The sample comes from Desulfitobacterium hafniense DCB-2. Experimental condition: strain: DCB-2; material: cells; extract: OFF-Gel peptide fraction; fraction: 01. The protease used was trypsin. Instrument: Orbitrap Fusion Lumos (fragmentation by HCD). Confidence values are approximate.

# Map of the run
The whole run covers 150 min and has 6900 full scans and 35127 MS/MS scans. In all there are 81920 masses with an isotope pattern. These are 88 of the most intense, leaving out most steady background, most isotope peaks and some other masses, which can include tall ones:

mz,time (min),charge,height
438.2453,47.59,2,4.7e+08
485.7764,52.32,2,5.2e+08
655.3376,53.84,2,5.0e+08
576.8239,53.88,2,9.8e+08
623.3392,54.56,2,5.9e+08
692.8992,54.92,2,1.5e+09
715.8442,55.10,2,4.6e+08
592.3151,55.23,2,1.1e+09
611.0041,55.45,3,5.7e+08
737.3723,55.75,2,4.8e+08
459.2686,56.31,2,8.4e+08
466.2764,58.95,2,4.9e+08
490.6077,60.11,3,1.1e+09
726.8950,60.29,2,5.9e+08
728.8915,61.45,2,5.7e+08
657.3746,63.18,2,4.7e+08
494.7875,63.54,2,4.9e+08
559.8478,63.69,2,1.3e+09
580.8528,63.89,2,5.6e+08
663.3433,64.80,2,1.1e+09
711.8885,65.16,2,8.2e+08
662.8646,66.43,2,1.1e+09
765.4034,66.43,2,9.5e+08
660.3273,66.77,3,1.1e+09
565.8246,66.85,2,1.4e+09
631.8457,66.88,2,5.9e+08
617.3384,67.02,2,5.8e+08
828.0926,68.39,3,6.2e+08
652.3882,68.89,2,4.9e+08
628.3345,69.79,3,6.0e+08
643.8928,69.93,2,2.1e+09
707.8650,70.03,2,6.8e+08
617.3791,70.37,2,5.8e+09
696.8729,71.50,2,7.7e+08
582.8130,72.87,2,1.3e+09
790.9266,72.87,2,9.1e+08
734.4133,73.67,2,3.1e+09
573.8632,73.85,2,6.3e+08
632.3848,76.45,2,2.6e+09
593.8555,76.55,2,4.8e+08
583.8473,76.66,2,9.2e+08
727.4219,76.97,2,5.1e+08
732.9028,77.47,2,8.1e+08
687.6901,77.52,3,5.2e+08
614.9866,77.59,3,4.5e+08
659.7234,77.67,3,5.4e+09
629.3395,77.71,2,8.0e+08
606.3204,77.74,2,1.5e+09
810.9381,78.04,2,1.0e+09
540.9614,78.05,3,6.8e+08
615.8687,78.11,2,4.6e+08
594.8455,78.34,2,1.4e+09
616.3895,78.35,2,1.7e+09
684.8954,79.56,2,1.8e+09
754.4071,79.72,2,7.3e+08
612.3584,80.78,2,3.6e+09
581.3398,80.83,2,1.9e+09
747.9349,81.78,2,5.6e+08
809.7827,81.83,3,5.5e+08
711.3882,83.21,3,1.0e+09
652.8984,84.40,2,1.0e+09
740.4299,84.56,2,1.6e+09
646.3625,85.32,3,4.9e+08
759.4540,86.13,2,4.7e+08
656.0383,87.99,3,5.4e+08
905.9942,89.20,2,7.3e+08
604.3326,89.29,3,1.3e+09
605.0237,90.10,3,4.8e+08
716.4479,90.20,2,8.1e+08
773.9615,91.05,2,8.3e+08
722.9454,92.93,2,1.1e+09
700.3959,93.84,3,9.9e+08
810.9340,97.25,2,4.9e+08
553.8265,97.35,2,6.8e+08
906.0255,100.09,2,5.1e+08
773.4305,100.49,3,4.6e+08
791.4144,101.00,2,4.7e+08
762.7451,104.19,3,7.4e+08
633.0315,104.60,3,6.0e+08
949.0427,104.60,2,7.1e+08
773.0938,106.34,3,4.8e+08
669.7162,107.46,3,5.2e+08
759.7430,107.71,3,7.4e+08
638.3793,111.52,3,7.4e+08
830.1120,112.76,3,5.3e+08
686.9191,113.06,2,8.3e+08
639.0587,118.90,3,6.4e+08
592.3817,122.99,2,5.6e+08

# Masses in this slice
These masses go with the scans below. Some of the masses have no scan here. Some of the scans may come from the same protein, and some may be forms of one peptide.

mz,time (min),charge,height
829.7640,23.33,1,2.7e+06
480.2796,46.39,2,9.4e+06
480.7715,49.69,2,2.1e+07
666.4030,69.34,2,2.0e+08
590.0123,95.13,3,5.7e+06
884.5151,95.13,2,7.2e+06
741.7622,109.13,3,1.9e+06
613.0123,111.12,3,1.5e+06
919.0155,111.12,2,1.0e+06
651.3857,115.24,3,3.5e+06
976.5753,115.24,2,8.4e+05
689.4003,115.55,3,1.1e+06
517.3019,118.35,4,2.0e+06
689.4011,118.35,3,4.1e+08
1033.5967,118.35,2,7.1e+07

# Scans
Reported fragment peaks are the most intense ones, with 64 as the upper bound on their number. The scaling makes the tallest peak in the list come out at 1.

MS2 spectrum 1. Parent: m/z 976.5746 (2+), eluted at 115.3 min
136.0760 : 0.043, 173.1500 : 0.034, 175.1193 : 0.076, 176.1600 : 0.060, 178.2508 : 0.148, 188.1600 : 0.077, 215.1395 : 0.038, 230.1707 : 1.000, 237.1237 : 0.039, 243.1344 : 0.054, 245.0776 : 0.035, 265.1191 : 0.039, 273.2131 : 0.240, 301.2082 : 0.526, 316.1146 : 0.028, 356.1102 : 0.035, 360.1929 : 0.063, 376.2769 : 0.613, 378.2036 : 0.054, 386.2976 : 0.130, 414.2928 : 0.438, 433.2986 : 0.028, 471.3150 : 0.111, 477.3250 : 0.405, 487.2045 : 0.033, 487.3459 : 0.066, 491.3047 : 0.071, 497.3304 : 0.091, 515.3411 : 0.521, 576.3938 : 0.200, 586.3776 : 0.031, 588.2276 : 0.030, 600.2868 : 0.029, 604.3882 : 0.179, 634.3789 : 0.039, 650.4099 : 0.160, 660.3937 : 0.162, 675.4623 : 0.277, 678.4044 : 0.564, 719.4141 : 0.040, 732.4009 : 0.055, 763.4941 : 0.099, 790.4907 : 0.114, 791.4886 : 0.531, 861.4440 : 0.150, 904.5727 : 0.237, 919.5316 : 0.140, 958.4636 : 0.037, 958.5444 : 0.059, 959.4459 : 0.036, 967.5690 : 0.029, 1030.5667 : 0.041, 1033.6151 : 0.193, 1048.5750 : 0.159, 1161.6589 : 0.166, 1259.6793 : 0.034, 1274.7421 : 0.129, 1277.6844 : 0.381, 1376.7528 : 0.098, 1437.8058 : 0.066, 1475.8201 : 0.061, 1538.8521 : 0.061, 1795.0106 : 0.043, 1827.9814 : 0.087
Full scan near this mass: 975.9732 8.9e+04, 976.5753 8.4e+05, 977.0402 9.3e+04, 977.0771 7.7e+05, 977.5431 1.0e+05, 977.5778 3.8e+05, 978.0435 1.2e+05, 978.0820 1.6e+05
Candidate sequences:
1) [+229.1629]-ALTYLLEEDVVTK[+229.1629] (secure)
Source protein: Large ribosomal subunit protein bL17 (rplQ, B8G1Z5)
Fragment assignments:
* 230.1707 = tag ion
* 376.2769 = y_1
* 678.4044 = b_4
* 791.4886 = b_5
* 301.2082 = b_1
* 515.3411 = b_3
* 414.2928 = b_2
* 477.3250 = y_2
* 1277.6844 = b_9
* 675.4623 = y_4
* 273.2131 = a_1
* 904.5727 = b_6
* 576.3938 = y_3
* 1033.6151 = b_7
* 1161.6589 = y_8
* 660.3937 = b_4-18
* 650.4099 = a_4
* 1048.5750 = y_7
* 919.5316 = y_6
* 386.2976 = a_2
* 1274.7421 = y_9
* 790.4907 = y_5
* 763.4941 = a_5
* 1376.7528 = b_10
* 497.3304 = b_3-18
* 1437.8058 = y_10
* 487.3459 = a_3
* 360.1929 = internal-LTY-18
* 1475.8201 = b_11
* 1538.8521 = y_11
* 243.1344 = internal-LE
* 378.2036 = internal-LTY
* 136.0760 = Imm-Y
* 1030.5667 = y_7-18
* 719.4141 = y_10(2+)
* 237.1237 = internal-TY-28
* 265.1191 = internal-TY
* 215.1395 = internal-LT
* 245.0776 = internal-ED
* 1259.6793 = b_9-18
* 487.2045 = internal-LEED
* 967.5690 = parent-18(2+)

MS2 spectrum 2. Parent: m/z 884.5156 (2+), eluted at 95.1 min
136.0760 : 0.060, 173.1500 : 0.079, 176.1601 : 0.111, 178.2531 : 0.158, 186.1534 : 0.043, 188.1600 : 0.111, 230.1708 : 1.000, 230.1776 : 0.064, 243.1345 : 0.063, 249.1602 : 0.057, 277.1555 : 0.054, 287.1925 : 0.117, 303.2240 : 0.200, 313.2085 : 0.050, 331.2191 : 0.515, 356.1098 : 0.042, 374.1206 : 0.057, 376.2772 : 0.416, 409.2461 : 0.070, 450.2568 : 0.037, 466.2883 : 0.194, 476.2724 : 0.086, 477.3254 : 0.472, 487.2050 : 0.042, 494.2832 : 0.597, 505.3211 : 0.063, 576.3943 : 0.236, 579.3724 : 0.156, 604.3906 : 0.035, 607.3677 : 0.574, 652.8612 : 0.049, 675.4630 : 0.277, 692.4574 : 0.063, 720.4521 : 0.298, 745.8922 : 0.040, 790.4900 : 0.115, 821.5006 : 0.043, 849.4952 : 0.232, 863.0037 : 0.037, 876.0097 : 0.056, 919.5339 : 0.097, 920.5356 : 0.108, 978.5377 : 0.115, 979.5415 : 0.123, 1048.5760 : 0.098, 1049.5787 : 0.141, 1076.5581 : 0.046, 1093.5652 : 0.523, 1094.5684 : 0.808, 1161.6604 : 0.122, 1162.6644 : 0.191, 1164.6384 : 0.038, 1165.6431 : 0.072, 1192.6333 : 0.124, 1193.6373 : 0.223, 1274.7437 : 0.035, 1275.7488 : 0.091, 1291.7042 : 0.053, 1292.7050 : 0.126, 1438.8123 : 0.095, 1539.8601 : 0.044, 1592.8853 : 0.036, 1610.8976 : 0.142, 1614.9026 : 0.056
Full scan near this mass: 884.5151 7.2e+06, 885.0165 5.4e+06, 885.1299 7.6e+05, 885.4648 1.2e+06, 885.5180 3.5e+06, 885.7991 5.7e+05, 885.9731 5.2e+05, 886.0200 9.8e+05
Relative to scan 1, the neutral mass is about 184.12 Da lighter. The peaks in common include scan 1's y_2, y_3, y_4, y_5, y_6, y_7, y_8 and y_9. Shifted by that mass: scan 1's b_3 to 331.2191 (b_1 here), b_4 to 494.2832 (b_2 here), b_5 to 607.3677 (b_3 here), b_6 to 720.4521 (b_4 here), b_7 to 849.4952 (b_5 here).
Candidate sequences:
1) [+229.1629]-TYLLEEDVVTK[+229.1629] (secure)
Source protein: Large ribosomal subunit protein bL17 (rplQ, B8G1Z5)
Fragment assignments:
* 230.1708 = tag ion
* 494.2832 = b_2
* 607.3677 = b_3
* 1093.5652 = b_7
* 331.2191 = b_1
* 477.3254 = y_2
* 376.2772 = y_1
* 720.4521 = b_4
* 675.4630 = y_4
* 576.3943 = y_3
* 849.4952 = b_5
* 303.2240 = a_1
* 466.2883 = a_2
* 579.3724 = a_3
* 1192.6333 = b_8
* 979.5415 = b_6 M+1
* 1161.6604 = y_8
* 790.4900 = y_5
* 978.5377 = b_6
* 920.5356 = y_6 M+1
* 1048.5760 = y_7
* 919.5339 = y_6
* 476.2724 = b_2-18
* 243.1345 = internal-LE
* 692.4574 = a_4
* 136.0760 = Imm-Y
* 374.1206 = internal-EED
* 249.1602 = internal-YL-28
* 277.1555 = internal-YL
* 1291.7042 = b_9
* 821.5006 = a_5
* 487.2050 = internal-LEED
* 356.1098 = internal-EED-18
* 1164.6384 = a_8
* 1274.7437 = y_9

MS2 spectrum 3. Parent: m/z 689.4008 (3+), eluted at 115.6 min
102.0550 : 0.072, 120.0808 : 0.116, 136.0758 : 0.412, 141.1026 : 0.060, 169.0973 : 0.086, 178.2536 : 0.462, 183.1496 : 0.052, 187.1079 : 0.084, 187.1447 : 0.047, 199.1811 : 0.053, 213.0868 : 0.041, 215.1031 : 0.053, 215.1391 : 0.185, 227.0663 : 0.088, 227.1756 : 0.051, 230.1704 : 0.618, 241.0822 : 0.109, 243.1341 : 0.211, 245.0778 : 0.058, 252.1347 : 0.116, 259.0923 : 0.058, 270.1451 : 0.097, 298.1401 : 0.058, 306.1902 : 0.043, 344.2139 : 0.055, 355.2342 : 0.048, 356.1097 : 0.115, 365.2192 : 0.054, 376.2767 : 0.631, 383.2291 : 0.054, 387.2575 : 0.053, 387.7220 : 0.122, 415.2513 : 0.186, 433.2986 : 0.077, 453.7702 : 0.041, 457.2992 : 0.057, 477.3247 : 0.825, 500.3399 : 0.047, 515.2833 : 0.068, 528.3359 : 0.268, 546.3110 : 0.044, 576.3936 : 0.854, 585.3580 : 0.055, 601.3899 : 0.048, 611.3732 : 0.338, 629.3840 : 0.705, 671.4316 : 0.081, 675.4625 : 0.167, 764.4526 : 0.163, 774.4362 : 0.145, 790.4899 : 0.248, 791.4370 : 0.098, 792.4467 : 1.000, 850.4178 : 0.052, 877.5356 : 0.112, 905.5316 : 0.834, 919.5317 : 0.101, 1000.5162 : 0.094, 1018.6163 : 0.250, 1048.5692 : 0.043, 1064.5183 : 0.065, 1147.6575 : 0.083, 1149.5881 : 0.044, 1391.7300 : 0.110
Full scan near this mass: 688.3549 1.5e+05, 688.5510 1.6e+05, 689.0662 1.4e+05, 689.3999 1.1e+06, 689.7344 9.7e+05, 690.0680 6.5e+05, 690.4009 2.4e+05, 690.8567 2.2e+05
Compared with scan 1, this peptide measures about 114.05 Da heavier. Shared peaks include that scan's y_1, y_2, y_3, y_4, y_5, y_6 and y_7. Moved by the same mass: that scan's b_1 to 415.2513 (b_2 here), b_2 to 528.3359 (b_3 here), b_3 to 629.3840 (b_4 here), b_4 to 792.4467 (b_5 here), b_5 to 905.5316 (b_6 here).
Candidate sequences:
1) [+229.1629]-NALTYLLEEDVVTK[+229.1629] (secure)
Source protein: Large ribosomal subunit protein bL17 (rplQ, B8G1Z5)
Fragment assignments:
* 792.4467 = b_5
* 576.3936 = y_3
* 905.5316 = b_6
* 477.3247 = y_2
* 629.3840 = b_4
* 376.2767 = y_1
* 230.1704 = tag ion
* 136.0758 = Imm-Y
* 611.3732 = b_4-18
* 528.3359 = b_3
* 1018.6163 = b_7
* 790.4899 = y_5
* 243.1341 = internal-LE
* 415.2513 = b_2
* 215.1391 = internal-LT
* 675.4625 = y_4
* 764.4526 = a_5
* 774.4362 = b_5-18
* 877.5356 = a_6
* 1391.7300 = b_10
* 241.0822 = internal-EE-18
* 919.5317 = y_6
* 227.0663 = internal-ED-18
* 187.1079 = internal-DV-28
* 1147.6575 = b_8
* 102.0550 = Imm-E
* 245.0778 = internal-ED
* 259.0923 = internal-EE
* 344.2139 = b_1
* 387.2575 = a_2
* 199.1811 = internal-LL-28
* 215.1031 = internal-DV
* 227.1756 = internal-LL
* 601.3899 = a_4
* 500.3399 = a_3
* 187.1447 = internal-LT-28
* 1048.5692 = y_7

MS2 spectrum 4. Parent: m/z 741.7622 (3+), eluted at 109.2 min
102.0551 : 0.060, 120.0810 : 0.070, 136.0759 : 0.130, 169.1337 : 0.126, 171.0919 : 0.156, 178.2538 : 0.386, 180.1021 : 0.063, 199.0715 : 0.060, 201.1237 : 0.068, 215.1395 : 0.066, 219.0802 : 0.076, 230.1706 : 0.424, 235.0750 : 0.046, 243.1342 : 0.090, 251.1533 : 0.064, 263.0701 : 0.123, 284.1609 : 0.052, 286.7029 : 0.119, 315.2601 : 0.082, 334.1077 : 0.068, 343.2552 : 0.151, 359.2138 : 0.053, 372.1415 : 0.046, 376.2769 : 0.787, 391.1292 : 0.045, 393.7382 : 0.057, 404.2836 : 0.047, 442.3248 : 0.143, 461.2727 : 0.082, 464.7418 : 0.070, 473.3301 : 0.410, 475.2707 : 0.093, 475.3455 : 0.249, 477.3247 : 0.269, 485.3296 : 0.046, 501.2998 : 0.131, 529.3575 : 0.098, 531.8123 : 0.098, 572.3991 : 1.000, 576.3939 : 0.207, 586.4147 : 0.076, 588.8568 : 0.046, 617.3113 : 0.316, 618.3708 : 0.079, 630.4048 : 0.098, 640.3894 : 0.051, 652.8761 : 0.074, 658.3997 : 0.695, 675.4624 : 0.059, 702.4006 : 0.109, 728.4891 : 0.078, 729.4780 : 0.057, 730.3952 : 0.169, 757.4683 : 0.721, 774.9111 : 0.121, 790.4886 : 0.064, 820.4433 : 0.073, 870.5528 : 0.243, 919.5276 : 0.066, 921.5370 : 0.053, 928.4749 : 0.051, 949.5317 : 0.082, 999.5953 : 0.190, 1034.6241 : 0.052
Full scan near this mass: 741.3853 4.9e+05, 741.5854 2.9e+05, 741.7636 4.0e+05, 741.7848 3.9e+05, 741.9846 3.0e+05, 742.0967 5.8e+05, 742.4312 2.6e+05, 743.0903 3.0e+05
Compared with scan 3, the neutral mass is about 157.08 Da heavier. Recurring here: that scan's y_1, y_2, y_3, y_4, y_5 and y_6. Shifted by that mass: scan 3's b_1 to 501.2998 (b_2 here), b_5 to 949.5317 (b_6 here).
Candidate sequences:
1) [+229.1629]-RN[+0.9840]ALTYLLEEDVVTK[+229.1629] (secure)
Source protein: Large ribosomal subunit protein bL17 (rplQ, B8G1Z5)
Fragment assignments:
* 376.2769 = y_1
* 230.1706 = tag ion
* 477.3247 = y_2
* 576.3939 = y_3
* 501.2998 = b_2
* 136.0759 = Imm-Y
* 774.9111 = b_11(2+)
* 531.8123 = b_7(2+)
* 475.2707 = b_6(2+)
* 949.5317 = b_6
* 652.8761 = b_9(2+)
* 919.5276 = y_6
* 251.1533 = b_2(2+)
* 790.4886 = y_5
* 102.0551 = Imm-E
* 675.4624 = y_4
* 393.7382 = b_5(2+)
* 921.5370 = a_6

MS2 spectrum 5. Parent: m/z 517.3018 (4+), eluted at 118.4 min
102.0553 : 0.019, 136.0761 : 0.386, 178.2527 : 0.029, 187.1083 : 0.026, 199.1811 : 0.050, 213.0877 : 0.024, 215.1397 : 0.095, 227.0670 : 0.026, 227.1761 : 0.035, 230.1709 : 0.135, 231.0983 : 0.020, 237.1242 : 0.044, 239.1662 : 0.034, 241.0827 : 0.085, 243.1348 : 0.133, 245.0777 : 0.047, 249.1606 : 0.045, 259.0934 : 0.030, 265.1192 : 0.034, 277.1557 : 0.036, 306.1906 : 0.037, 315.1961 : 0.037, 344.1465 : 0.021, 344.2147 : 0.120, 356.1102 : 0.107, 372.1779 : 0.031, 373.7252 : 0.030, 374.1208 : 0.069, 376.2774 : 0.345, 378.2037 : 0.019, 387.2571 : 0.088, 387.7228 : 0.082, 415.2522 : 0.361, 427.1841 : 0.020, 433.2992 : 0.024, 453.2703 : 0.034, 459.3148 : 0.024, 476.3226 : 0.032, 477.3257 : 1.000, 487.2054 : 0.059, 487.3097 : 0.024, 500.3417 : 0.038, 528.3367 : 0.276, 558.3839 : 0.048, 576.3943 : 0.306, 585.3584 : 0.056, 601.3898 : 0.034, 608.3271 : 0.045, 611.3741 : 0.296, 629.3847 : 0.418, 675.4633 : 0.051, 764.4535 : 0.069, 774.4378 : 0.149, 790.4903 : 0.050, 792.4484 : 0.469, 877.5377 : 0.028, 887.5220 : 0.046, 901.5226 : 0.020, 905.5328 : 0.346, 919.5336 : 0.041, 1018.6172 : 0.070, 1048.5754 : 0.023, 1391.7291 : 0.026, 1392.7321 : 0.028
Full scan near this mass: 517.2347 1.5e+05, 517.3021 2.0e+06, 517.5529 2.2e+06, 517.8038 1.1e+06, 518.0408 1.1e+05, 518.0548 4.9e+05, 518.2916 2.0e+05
The same neutral mass as scan 3, at another charge, but 3 min later. The peaks in common include scan 3's b_10, y_1, y_2, y_3, y_4, y_5, y_6 and y_7.
Candidate sequences:
1) [+229.1629]-NALTYLLEEDVVTK[+229.1629] (secure)
Source protein: Large ribosomal subunit protein bL17 (rplQ, B8G1Z5)
Fragment assignments:
* 477.3257 = y_2
* 792.4484 = b_5
* 629.3847 = b_4
* 136.0761 = Imm-Y
* 415.2522 = b_2
* 905.5328 = b_6
* 376.2774 = y_1
* 576.3943 = y_3
* 611.3741 = b_4-18
* 528.3367 = b_3
* 774.4378 = b_5-18
* 230.1709 = tag ion
* 243.1348 = internal-LE
* 344.2147 = b_1
* 356.1102 = internal-EED-18
* 215.1397 = internal-LT
* 387.2571 = a_2
* 241.0827 = internal-EE-18
* 1018.6172 = b_7
* 374.1208 = internal-EED
* 764.4535 = a_5
* 487.2054 = internal-LEED
* 675.4633 = y_4
* 199.1811 = internal-LL-28
* 790.4903 = y_5
* 558.3839 = y_3-18
* 245.0777 = internal-ED
* 887.5220 = b_6-18
* 249.1606 = internal-YL-28
* 237.1242 = internal-TY-28
* 919.5336 = y_6
* 500.3417 = a_3
* 277.1557 = internal-YL
* 227.1761 = internal-LL
* 265.1192 = internal-TY
* 239.1662 = y_2(2+)
* 601.3898 = a_4
* 372.1779 = internal-LEE
* 259.0934 = internal-EE
* 1392.7321 = b_10 M+1
* 877.5377 = a_6
* 1391.7291 = b_10
* 227.0670 = internal-ED-18
* 459.3148 = y_2-18
* 1048.5754 = y_7
* 344.1465 = internal-EDV
* 231.0983 = internal-EE-28
* 901.5226 = y_6-18
* 378.2037 = internal-LTY
* 102.0553 = Imm-E

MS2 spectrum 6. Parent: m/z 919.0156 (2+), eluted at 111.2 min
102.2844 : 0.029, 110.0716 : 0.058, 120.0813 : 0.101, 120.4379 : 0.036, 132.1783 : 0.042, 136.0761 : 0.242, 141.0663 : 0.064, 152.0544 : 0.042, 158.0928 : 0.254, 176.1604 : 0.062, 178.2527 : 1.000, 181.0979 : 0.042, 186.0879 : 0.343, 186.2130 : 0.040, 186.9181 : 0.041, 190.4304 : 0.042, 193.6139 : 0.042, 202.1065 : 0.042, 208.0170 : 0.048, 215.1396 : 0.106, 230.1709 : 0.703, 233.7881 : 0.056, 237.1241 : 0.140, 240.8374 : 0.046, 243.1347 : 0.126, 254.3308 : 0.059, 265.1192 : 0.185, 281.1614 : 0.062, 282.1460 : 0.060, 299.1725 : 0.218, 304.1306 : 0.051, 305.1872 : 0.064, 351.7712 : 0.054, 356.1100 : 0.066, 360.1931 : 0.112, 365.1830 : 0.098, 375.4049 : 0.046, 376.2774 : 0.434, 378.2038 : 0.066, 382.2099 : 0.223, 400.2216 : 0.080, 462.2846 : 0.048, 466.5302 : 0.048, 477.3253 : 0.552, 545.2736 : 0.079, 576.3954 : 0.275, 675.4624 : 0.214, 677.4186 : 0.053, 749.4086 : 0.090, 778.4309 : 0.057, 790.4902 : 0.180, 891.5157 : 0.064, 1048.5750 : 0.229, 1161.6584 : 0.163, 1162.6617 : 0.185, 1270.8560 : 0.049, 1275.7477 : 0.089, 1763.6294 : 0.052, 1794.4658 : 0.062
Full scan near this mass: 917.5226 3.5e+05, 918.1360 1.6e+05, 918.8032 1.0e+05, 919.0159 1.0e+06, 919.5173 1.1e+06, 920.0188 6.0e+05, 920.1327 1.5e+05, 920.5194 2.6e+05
Compared with scan 5, the neutral mass is about 229.16 Da lighter. Shared peaks include that scan's y_1, y_2, y_3, y_4, y_5 and y_7. Moved by the same mass: that scan's b_2 to 186.0879, b_3 to 299.1725, b_4 to 400.2216.
Candidate sequences:
1) NALTYLLEEDVVTK[+229.1629] (secure)
Source protein: Large ribosomal subunit protein bL17 (rplQ, B8G1Z5)
Fragment assignments:
* 230.1709 = tag ion
* 477.3253 = y_2
* 376.2774 = y_1
* 186.0879 = b_2
* 576.3954 = y_3
* 158.0928 = a_2
* 136.0761 = Imm-Y
* 1048.5750 = y_7
* 382.2099 = b_4-18
* 299.1725 = b_3
* 675.4624 = y_4
* 265.1192 = internal-TY
* 1162.6617 = y_8 M+1
* 790.4902 = y_5
* 1161.6584 = y_8
* 237.1241 = internal-TY-28
* 243.1347 = internal-LE
* 360.1931 = internal-LTY-18
* 215.1396 = internal-LT
* 400.2216 = b_4
* 545.2736 = b_5-18
* 378.2038 = internal-LTY
* 281.1614 = b_3-18
* 282.1460 = b_3-17

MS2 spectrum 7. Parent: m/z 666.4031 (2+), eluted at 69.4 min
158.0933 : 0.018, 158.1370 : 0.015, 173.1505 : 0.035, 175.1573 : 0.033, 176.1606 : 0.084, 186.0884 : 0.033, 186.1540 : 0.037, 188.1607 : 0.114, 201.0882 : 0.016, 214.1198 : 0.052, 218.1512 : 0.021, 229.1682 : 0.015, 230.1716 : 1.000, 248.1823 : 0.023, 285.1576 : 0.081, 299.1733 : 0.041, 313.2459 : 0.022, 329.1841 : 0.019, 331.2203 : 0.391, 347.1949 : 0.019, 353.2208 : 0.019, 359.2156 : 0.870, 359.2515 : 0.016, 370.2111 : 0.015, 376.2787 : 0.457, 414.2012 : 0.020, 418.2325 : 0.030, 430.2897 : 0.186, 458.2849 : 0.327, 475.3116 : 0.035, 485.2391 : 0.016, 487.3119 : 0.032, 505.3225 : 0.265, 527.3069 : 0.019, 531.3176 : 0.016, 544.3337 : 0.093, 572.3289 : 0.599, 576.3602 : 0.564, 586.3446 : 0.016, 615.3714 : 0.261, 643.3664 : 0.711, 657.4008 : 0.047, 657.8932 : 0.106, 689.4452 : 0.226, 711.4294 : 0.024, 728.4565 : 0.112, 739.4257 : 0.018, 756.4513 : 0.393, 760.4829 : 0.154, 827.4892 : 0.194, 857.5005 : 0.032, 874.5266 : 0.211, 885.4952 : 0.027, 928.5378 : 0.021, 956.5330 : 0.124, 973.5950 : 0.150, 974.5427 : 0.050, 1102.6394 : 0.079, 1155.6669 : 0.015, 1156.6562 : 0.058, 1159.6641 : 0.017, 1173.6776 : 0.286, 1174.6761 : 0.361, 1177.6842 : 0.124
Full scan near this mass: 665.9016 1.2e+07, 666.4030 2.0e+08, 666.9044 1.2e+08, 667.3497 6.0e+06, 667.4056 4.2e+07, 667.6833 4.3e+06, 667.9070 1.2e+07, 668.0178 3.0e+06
Candidate sequences:
1) [+229.1629]-EVNAIAEK[+229.1629] (secure)
Source protein: Large ribosomal subunit protein bL17 (rplQ, B8G1Z5)
Fragment assignments:
* 230.1716 = tag ion
* 359.2156 = b_1
* 643.3664 = b_4
* 572.3289 = b_3
* 576.3602 = y_3
* 376.2787 = y_1
* 756.4513 = b_5
* 331.2203 = a_1
* 458.2849 = b_2
* 505.3225 = y_2
* 615.3714 = a_4
* 689.4452 = y_4
* 874.5266 = y_6
* 827.4892 = b_6
* 430.2897 = a_2
* 760.4829 = y_5
* 973.5950 = y_7
* 956.5330 = b_7
* 728.4565 = a_5
* 657.8932 = parent-17(2+)
* 544.3337 = a_3
* 285.1576 = internal-VNA
* 214.1198 = internal-VN
* 657.4008 = parent-18(2+)
* 299.1733 = internal-NAI
* 186.0884 = internal-NA
* 857.5005 = y_6-17
* 487.3119 = y_2-18
* 928.5378 = a_7
* 158.0933 = internal-NA-28
* 739.4257 = b_5-17
* 201.0882 = internal-AE
* 359.2515 = y_1-17
* 370.2111 = internal-NAIA

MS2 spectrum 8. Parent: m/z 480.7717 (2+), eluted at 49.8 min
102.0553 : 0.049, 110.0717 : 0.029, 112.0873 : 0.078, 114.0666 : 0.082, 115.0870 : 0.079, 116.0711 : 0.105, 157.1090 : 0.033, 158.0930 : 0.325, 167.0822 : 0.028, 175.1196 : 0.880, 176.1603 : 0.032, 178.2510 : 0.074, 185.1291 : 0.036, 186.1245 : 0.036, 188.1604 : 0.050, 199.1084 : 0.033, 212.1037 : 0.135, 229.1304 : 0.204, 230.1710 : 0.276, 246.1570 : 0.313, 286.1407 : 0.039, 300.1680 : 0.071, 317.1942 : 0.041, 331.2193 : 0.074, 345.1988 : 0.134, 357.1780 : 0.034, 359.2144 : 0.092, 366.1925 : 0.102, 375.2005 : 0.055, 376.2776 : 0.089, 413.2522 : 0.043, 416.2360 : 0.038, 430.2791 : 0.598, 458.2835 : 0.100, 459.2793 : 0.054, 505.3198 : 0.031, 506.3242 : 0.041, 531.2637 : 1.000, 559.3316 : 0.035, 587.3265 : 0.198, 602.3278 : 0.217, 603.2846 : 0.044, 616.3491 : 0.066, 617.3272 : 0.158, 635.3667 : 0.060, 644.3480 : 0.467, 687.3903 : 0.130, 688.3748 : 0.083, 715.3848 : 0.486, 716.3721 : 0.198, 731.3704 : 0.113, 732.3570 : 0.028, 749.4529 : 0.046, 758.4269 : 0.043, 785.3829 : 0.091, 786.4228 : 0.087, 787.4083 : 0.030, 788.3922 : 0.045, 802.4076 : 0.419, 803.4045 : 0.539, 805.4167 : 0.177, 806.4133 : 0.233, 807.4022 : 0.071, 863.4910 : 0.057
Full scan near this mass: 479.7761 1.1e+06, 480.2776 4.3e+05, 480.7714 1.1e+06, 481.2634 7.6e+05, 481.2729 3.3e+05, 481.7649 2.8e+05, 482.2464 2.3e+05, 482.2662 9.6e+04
Candidate sequences:
1) [+229.1629]-Q[+0.9840]GDLAAR (secure)
Source protein: Large ribosomal subunit protein bL17 (rplQ, B8G1Z5)
Fragment assignments:
* 531.2637 = b_3
* 175.1196 = y_1
* 430.2791 = y_4
* 715.3848 = b_5
* 644.3480 = b_4
* 158.0930 = y_1-17
* 246.1570 = y_2
* 230.1710 = tag ion
* 602.3278 = y_6
* 229.1304 = y_2-17
* 687.3903 = a_5
* 359.2144 = b_1
* 786.4228 = b_6
* 112.0873 = Imm-R-17
* 331.2193 = a_1
* 300.1680 = y_3-17
* 616.3491 = a_4
* 758.4269 = a_6
* 413.2522 = y_4-17
* 317.1942 = y_3
* 286.1407 = internal-GDL
* 416.2360 = b_2
* 185.1291 = internal-LA
* 357.1780 = internal-GDLA
* 157.1090 = y_1-18

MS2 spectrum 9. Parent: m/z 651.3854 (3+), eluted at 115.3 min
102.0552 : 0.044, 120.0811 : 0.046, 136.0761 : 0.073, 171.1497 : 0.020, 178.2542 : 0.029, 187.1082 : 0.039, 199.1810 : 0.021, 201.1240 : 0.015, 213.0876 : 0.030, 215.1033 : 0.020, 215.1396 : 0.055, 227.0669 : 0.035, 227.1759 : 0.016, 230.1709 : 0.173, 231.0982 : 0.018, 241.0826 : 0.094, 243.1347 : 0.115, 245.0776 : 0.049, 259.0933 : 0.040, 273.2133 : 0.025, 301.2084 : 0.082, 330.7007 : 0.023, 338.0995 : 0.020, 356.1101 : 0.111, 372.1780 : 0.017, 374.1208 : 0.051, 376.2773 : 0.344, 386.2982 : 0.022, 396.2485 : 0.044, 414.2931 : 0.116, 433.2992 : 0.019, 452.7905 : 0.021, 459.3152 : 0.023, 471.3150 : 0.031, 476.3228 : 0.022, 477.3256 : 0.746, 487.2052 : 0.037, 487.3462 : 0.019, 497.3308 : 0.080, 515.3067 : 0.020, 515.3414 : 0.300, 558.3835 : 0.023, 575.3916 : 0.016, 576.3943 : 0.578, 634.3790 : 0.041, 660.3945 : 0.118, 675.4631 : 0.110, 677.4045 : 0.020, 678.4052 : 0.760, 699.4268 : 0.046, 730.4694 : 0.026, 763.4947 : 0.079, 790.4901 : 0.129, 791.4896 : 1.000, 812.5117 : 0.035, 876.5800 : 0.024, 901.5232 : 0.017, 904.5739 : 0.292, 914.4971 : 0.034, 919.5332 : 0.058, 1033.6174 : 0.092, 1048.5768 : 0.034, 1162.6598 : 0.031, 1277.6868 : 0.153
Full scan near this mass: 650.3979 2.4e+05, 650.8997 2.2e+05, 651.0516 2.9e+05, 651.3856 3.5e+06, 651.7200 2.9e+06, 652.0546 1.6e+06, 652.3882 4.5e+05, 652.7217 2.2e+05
The same neutral mass as scan 1, at another charge and at about the same time. Recurring here: scan 1's b_9, y_1, y_2, y_3, y_4, y_5, y_6 and y_7.
Candidate sequences:
1) [+229.1629]-ALTYLLEEDVVTK[+229.1629] (secure)
Source protein: Large ribosomal subunit protein bL17 (rplQ, B8G1Z5)
Fragment assignments:
* 791.4896 = b_5
* 678.4052 = b_4
* 477.3256 = y_2
* 576.3943 = y_3
* 376.2773 = y_1
* 515.3414 = b_3
* 904.5739 = b_6
* 230.1709 = tag ion
* 1277.6868 = b_9
* 790.4901 = y_5
* 660.3945 = b_4-18
* 414.2931 = b_2
* 243.1347 = internal-LE
* 356.1101 = internal-EED-18
* 675.4631 = y_4
* 241.0826 = internal-EE-18
* 1033.6174 = b_7
* 301.2084 = b_1
* 497.3308 = b_3-18
* 763.4947 = a_5
* 136.0761 = Imm-Y
* 919.5332 = y_6
* 215.1396 = internal-LT
* 374.1208 = internal-EED
* 245.0776 = internal-ED
* 102.0552 = Imm-E
* 259.0933 = internal-EE
* 187.1082 = internal-DV-28
* 487.2052 = internal-LEED
* 227.0669 = internal-ED-18
* 1048.5768 = y_7
* 1162.6598 = b_8
* 273.2133 = a_1
* 876.5800 = a_6
* 558.3835 = y_3-18
* 459.3152 = y_2-18
* 386.2982 = a_2
* 199.1810 = internal-LL-28
* 215.1033 = internal-DV
* 487.3462 = a_3
* 231.0982 = internal-EE-28
* 901.5232 = y_6-18
* 372.1780 = internal-LEE
* 227.1759 = internal-LL
* 201.1240 = internal-VT

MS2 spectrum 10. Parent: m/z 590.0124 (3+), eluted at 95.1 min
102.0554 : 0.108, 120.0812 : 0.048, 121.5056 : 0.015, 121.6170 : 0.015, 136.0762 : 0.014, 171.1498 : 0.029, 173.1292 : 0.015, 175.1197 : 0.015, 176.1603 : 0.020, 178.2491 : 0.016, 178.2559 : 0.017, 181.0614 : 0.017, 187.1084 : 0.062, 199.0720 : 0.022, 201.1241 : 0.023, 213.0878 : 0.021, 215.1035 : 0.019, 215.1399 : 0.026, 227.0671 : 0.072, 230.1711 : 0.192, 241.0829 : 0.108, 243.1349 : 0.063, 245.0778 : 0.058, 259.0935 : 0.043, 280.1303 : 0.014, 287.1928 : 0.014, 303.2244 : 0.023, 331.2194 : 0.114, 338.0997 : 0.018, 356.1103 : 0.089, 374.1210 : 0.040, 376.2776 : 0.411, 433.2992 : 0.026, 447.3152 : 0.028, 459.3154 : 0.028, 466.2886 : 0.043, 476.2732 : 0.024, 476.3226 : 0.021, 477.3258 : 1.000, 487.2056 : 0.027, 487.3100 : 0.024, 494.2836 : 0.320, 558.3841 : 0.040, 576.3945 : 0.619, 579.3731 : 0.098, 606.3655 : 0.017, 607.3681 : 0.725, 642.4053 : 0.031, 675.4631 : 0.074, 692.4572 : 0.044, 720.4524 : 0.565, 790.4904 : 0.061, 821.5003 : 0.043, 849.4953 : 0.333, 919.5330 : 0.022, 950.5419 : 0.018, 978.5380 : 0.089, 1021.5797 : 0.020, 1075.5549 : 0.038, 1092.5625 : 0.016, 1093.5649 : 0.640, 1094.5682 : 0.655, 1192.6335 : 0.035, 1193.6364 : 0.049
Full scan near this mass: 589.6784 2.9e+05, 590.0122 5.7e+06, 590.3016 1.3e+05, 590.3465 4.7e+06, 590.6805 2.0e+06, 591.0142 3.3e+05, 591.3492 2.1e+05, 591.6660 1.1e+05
Same neutral mass as scan 2, in a different charge state and at about the same time. The peaks in common include that scan's b_7, b_8, y_1, y_2, y_3, y_4, y_5 and y_6.
Candidate sequences:
1) [+229.1629]-TYLLEEDVVTK[+229.1629] (secure)
Source protein: Large ribosomal subunit protein bL17 (rplQ, B8G1Z5)
Fragment assignments:
* 477.3258 = y_2
* 607.3681 = b_3
* 1094.5682 = b_7 M+1
* 1093.5649 = b_7
* 576.3945 = y_3
* 720.4524 = b_4
* 376.2776 = y_1
* 849.4953 = b_5
* 494.2836 = b_2
* 230.1711 = tag ion
* 331.2194 = b_1
* 102.0554 = Imm-E
* 241.0829 = internal-EE-18
* 579.3731 = a_3
* 356.1103 = internal-EED-18
* 978.5380 = b_6
* 675.4631 = y_4
* 227.0671 = internal-ED-18
* 243.1349 = internal-LE
* 187.1084 = internal-DV-28
* 790.4904 = y_5
* 245.0778 = internal-ED
* 1193.6364 = b_8 M+1
* 692.4572 = a_4
* 466.2886 = a_2
* 821.5003 = a_5
* 259.0935 = internal-EE
* 374.1210 = internal-EED
* 558.3841 = y_3-18
* 1075.5549 = b_7-18
* 1192.6335 = b_8
* 459.3154 = y_2-18
* 487.2056 = internal-LEED
* 215.1399 = internal-LE-28
* 476.2732 = b_2-18
* 303.2244 = a_1
* 201.1241 = internal-VT
* 919.5330 = y_6
* 215.1035 = internal-DV
* 950.5419 = a_6
* 173.1292 = internal-VT-28
* 136.0762 = Imm-Y

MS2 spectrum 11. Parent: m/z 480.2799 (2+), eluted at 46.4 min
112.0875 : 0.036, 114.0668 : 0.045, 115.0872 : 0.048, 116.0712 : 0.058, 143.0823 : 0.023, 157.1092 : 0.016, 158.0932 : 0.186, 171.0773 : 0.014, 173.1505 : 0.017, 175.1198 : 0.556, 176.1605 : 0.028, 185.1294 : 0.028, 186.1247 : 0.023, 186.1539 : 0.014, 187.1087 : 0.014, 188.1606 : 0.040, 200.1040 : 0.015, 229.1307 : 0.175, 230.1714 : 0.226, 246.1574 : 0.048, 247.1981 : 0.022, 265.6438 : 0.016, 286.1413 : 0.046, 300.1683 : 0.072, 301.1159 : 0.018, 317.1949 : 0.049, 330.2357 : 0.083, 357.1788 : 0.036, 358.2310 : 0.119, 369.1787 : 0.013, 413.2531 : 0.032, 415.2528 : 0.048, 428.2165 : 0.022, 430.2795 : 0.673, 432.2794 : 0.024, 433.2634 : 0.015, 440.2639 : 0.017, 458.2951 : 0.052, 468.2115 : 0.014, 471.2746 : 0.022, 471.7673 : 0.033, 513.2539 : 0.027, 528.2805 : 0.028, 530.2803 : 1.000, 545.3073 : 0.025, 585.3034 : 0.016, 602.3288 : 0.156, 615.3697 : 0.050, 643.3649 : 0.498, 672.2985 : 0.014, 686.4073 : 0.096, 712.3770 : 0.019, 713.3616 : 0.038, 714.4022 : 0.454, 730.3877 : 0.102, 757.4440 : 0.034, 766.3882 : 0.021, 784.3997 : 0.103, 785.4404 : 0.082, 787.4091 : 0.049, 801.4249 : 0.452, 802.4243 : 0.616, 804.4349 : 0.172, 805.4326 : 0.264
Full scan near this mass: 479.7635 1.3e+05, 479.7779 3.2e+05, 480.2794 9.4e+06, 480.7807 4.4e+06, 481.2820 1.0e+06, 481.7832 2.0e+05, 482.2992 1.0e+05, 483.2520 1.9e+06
Against scan 8, this peptide measures about 0.98 Da lighter. Shared peaks include that scan's y_1, y_2, y_3, y_4 and y_6. Shifted by that mass: scan 8's b_1 to 358.2310, b_2 to 415.2528, b_3 to 530.2803, b_4 to 643.3649, b_5 to 714.4022.
Candidate sequences:
1) [+229.1629]-QGDLAAR (secure)
Source protein: Large ribosomal subunit protein bL17 (rplQ, B8G1Z5)
Fragment assignments:
* 530.2803 = b_3
* 430.2795 = y_4
* 175.1198 = y_1
* 643.3649 = b_4
* 714.4022 = b_5
* 230.1714 = tag ion
* 158.0932 = y_1-17
* 229.1307 = y_2-17
* 602.3288 = y_6
* 358.2310 = b_1
* 686.4073 = a_5
* 330.2357 = a_1
* 785.4404 = b_6
* 300.1683 = y_3-17
* 615.3697 = a_4
* 317.1949 = y_3
* 115.0872 = internal-AA-28
* 415.2528 = b_2
* 246.1574 = y_2
* 286.1413 = internal-GDL
* 112.0875 = Imm-R-17
* 357.1788 = internal-GDLA
* 757.4440 = a_6
* 471.7673 = parent-17(2+)
* 413.2531 = y_4-17
* 528.2805 = y_5-17
* 185.1294 = internal-LA
* 513.2539 = b_3-17
* 545.3073 = y_5
* 143.0823 = internal-AA
* 471.2746 = parent-18(2+)
* 157.1092 = y_1-18
* 585.3034 = y_6-17

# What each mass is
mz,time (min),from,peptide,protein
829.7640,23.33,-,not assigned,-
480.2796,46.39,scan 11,[+229.1629]-QGDLAAR,rplQ
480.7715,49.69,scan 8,[+229.1629]-Q[+0.9840]GDLAAR,rplQ
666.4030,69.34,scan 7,[+229.1629]-EVNAIAEK[+229.1629],rplQ
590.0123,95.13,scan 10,[+229.1629]-TYLLEEDVVTK[+229.1629],rplQ
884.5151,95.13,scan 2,[+229.1629]-TYLLEEDVVTK[+229.1629],rplQ
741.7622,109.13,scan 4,[+229.1629]-RN[+0.9840]ALTYLLEEDVVTK[+229.1629],rplQ
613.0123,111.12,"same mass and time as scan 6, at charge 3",NALTYLLEEDVVTK[+229.1629],rplQ
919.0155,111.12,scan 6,NALTYLLEEDVVTK[+229.1629],rplQ
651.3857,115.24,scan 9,[+229.1629]-ALTYLLEEDVVTK[+229.1629],rplQ
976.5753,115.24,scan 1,[+229.1629]-ALTYLLEEDVVTK[+229.1629],rplQ
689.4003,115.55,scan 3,[+229.1629]-NALTYLLEEDVVTK[+229.1629],rplQ
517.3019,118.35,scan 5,[+229.1629]-NALTYLLEEDVVTK[+229.1629],rplQ
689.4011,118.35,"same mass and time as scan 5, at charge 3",[+229.1629]-NALTYLLEEDVVTK[+229.1629],rplQ
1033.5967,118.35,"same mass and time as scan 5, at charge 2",[+229.1629]-NALTYLLEEDVVTK[+229.1629],rplQ

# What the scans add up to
- Scans 1, 2, 3, 4, 5, 6, 7, 8, 9, 10 and 11: 6 peptides of Large ribosomal subunit protein bL17 (rplQ, B8G1Z5). These scans cover residues 39-46 and 53-74 of its 112 residues.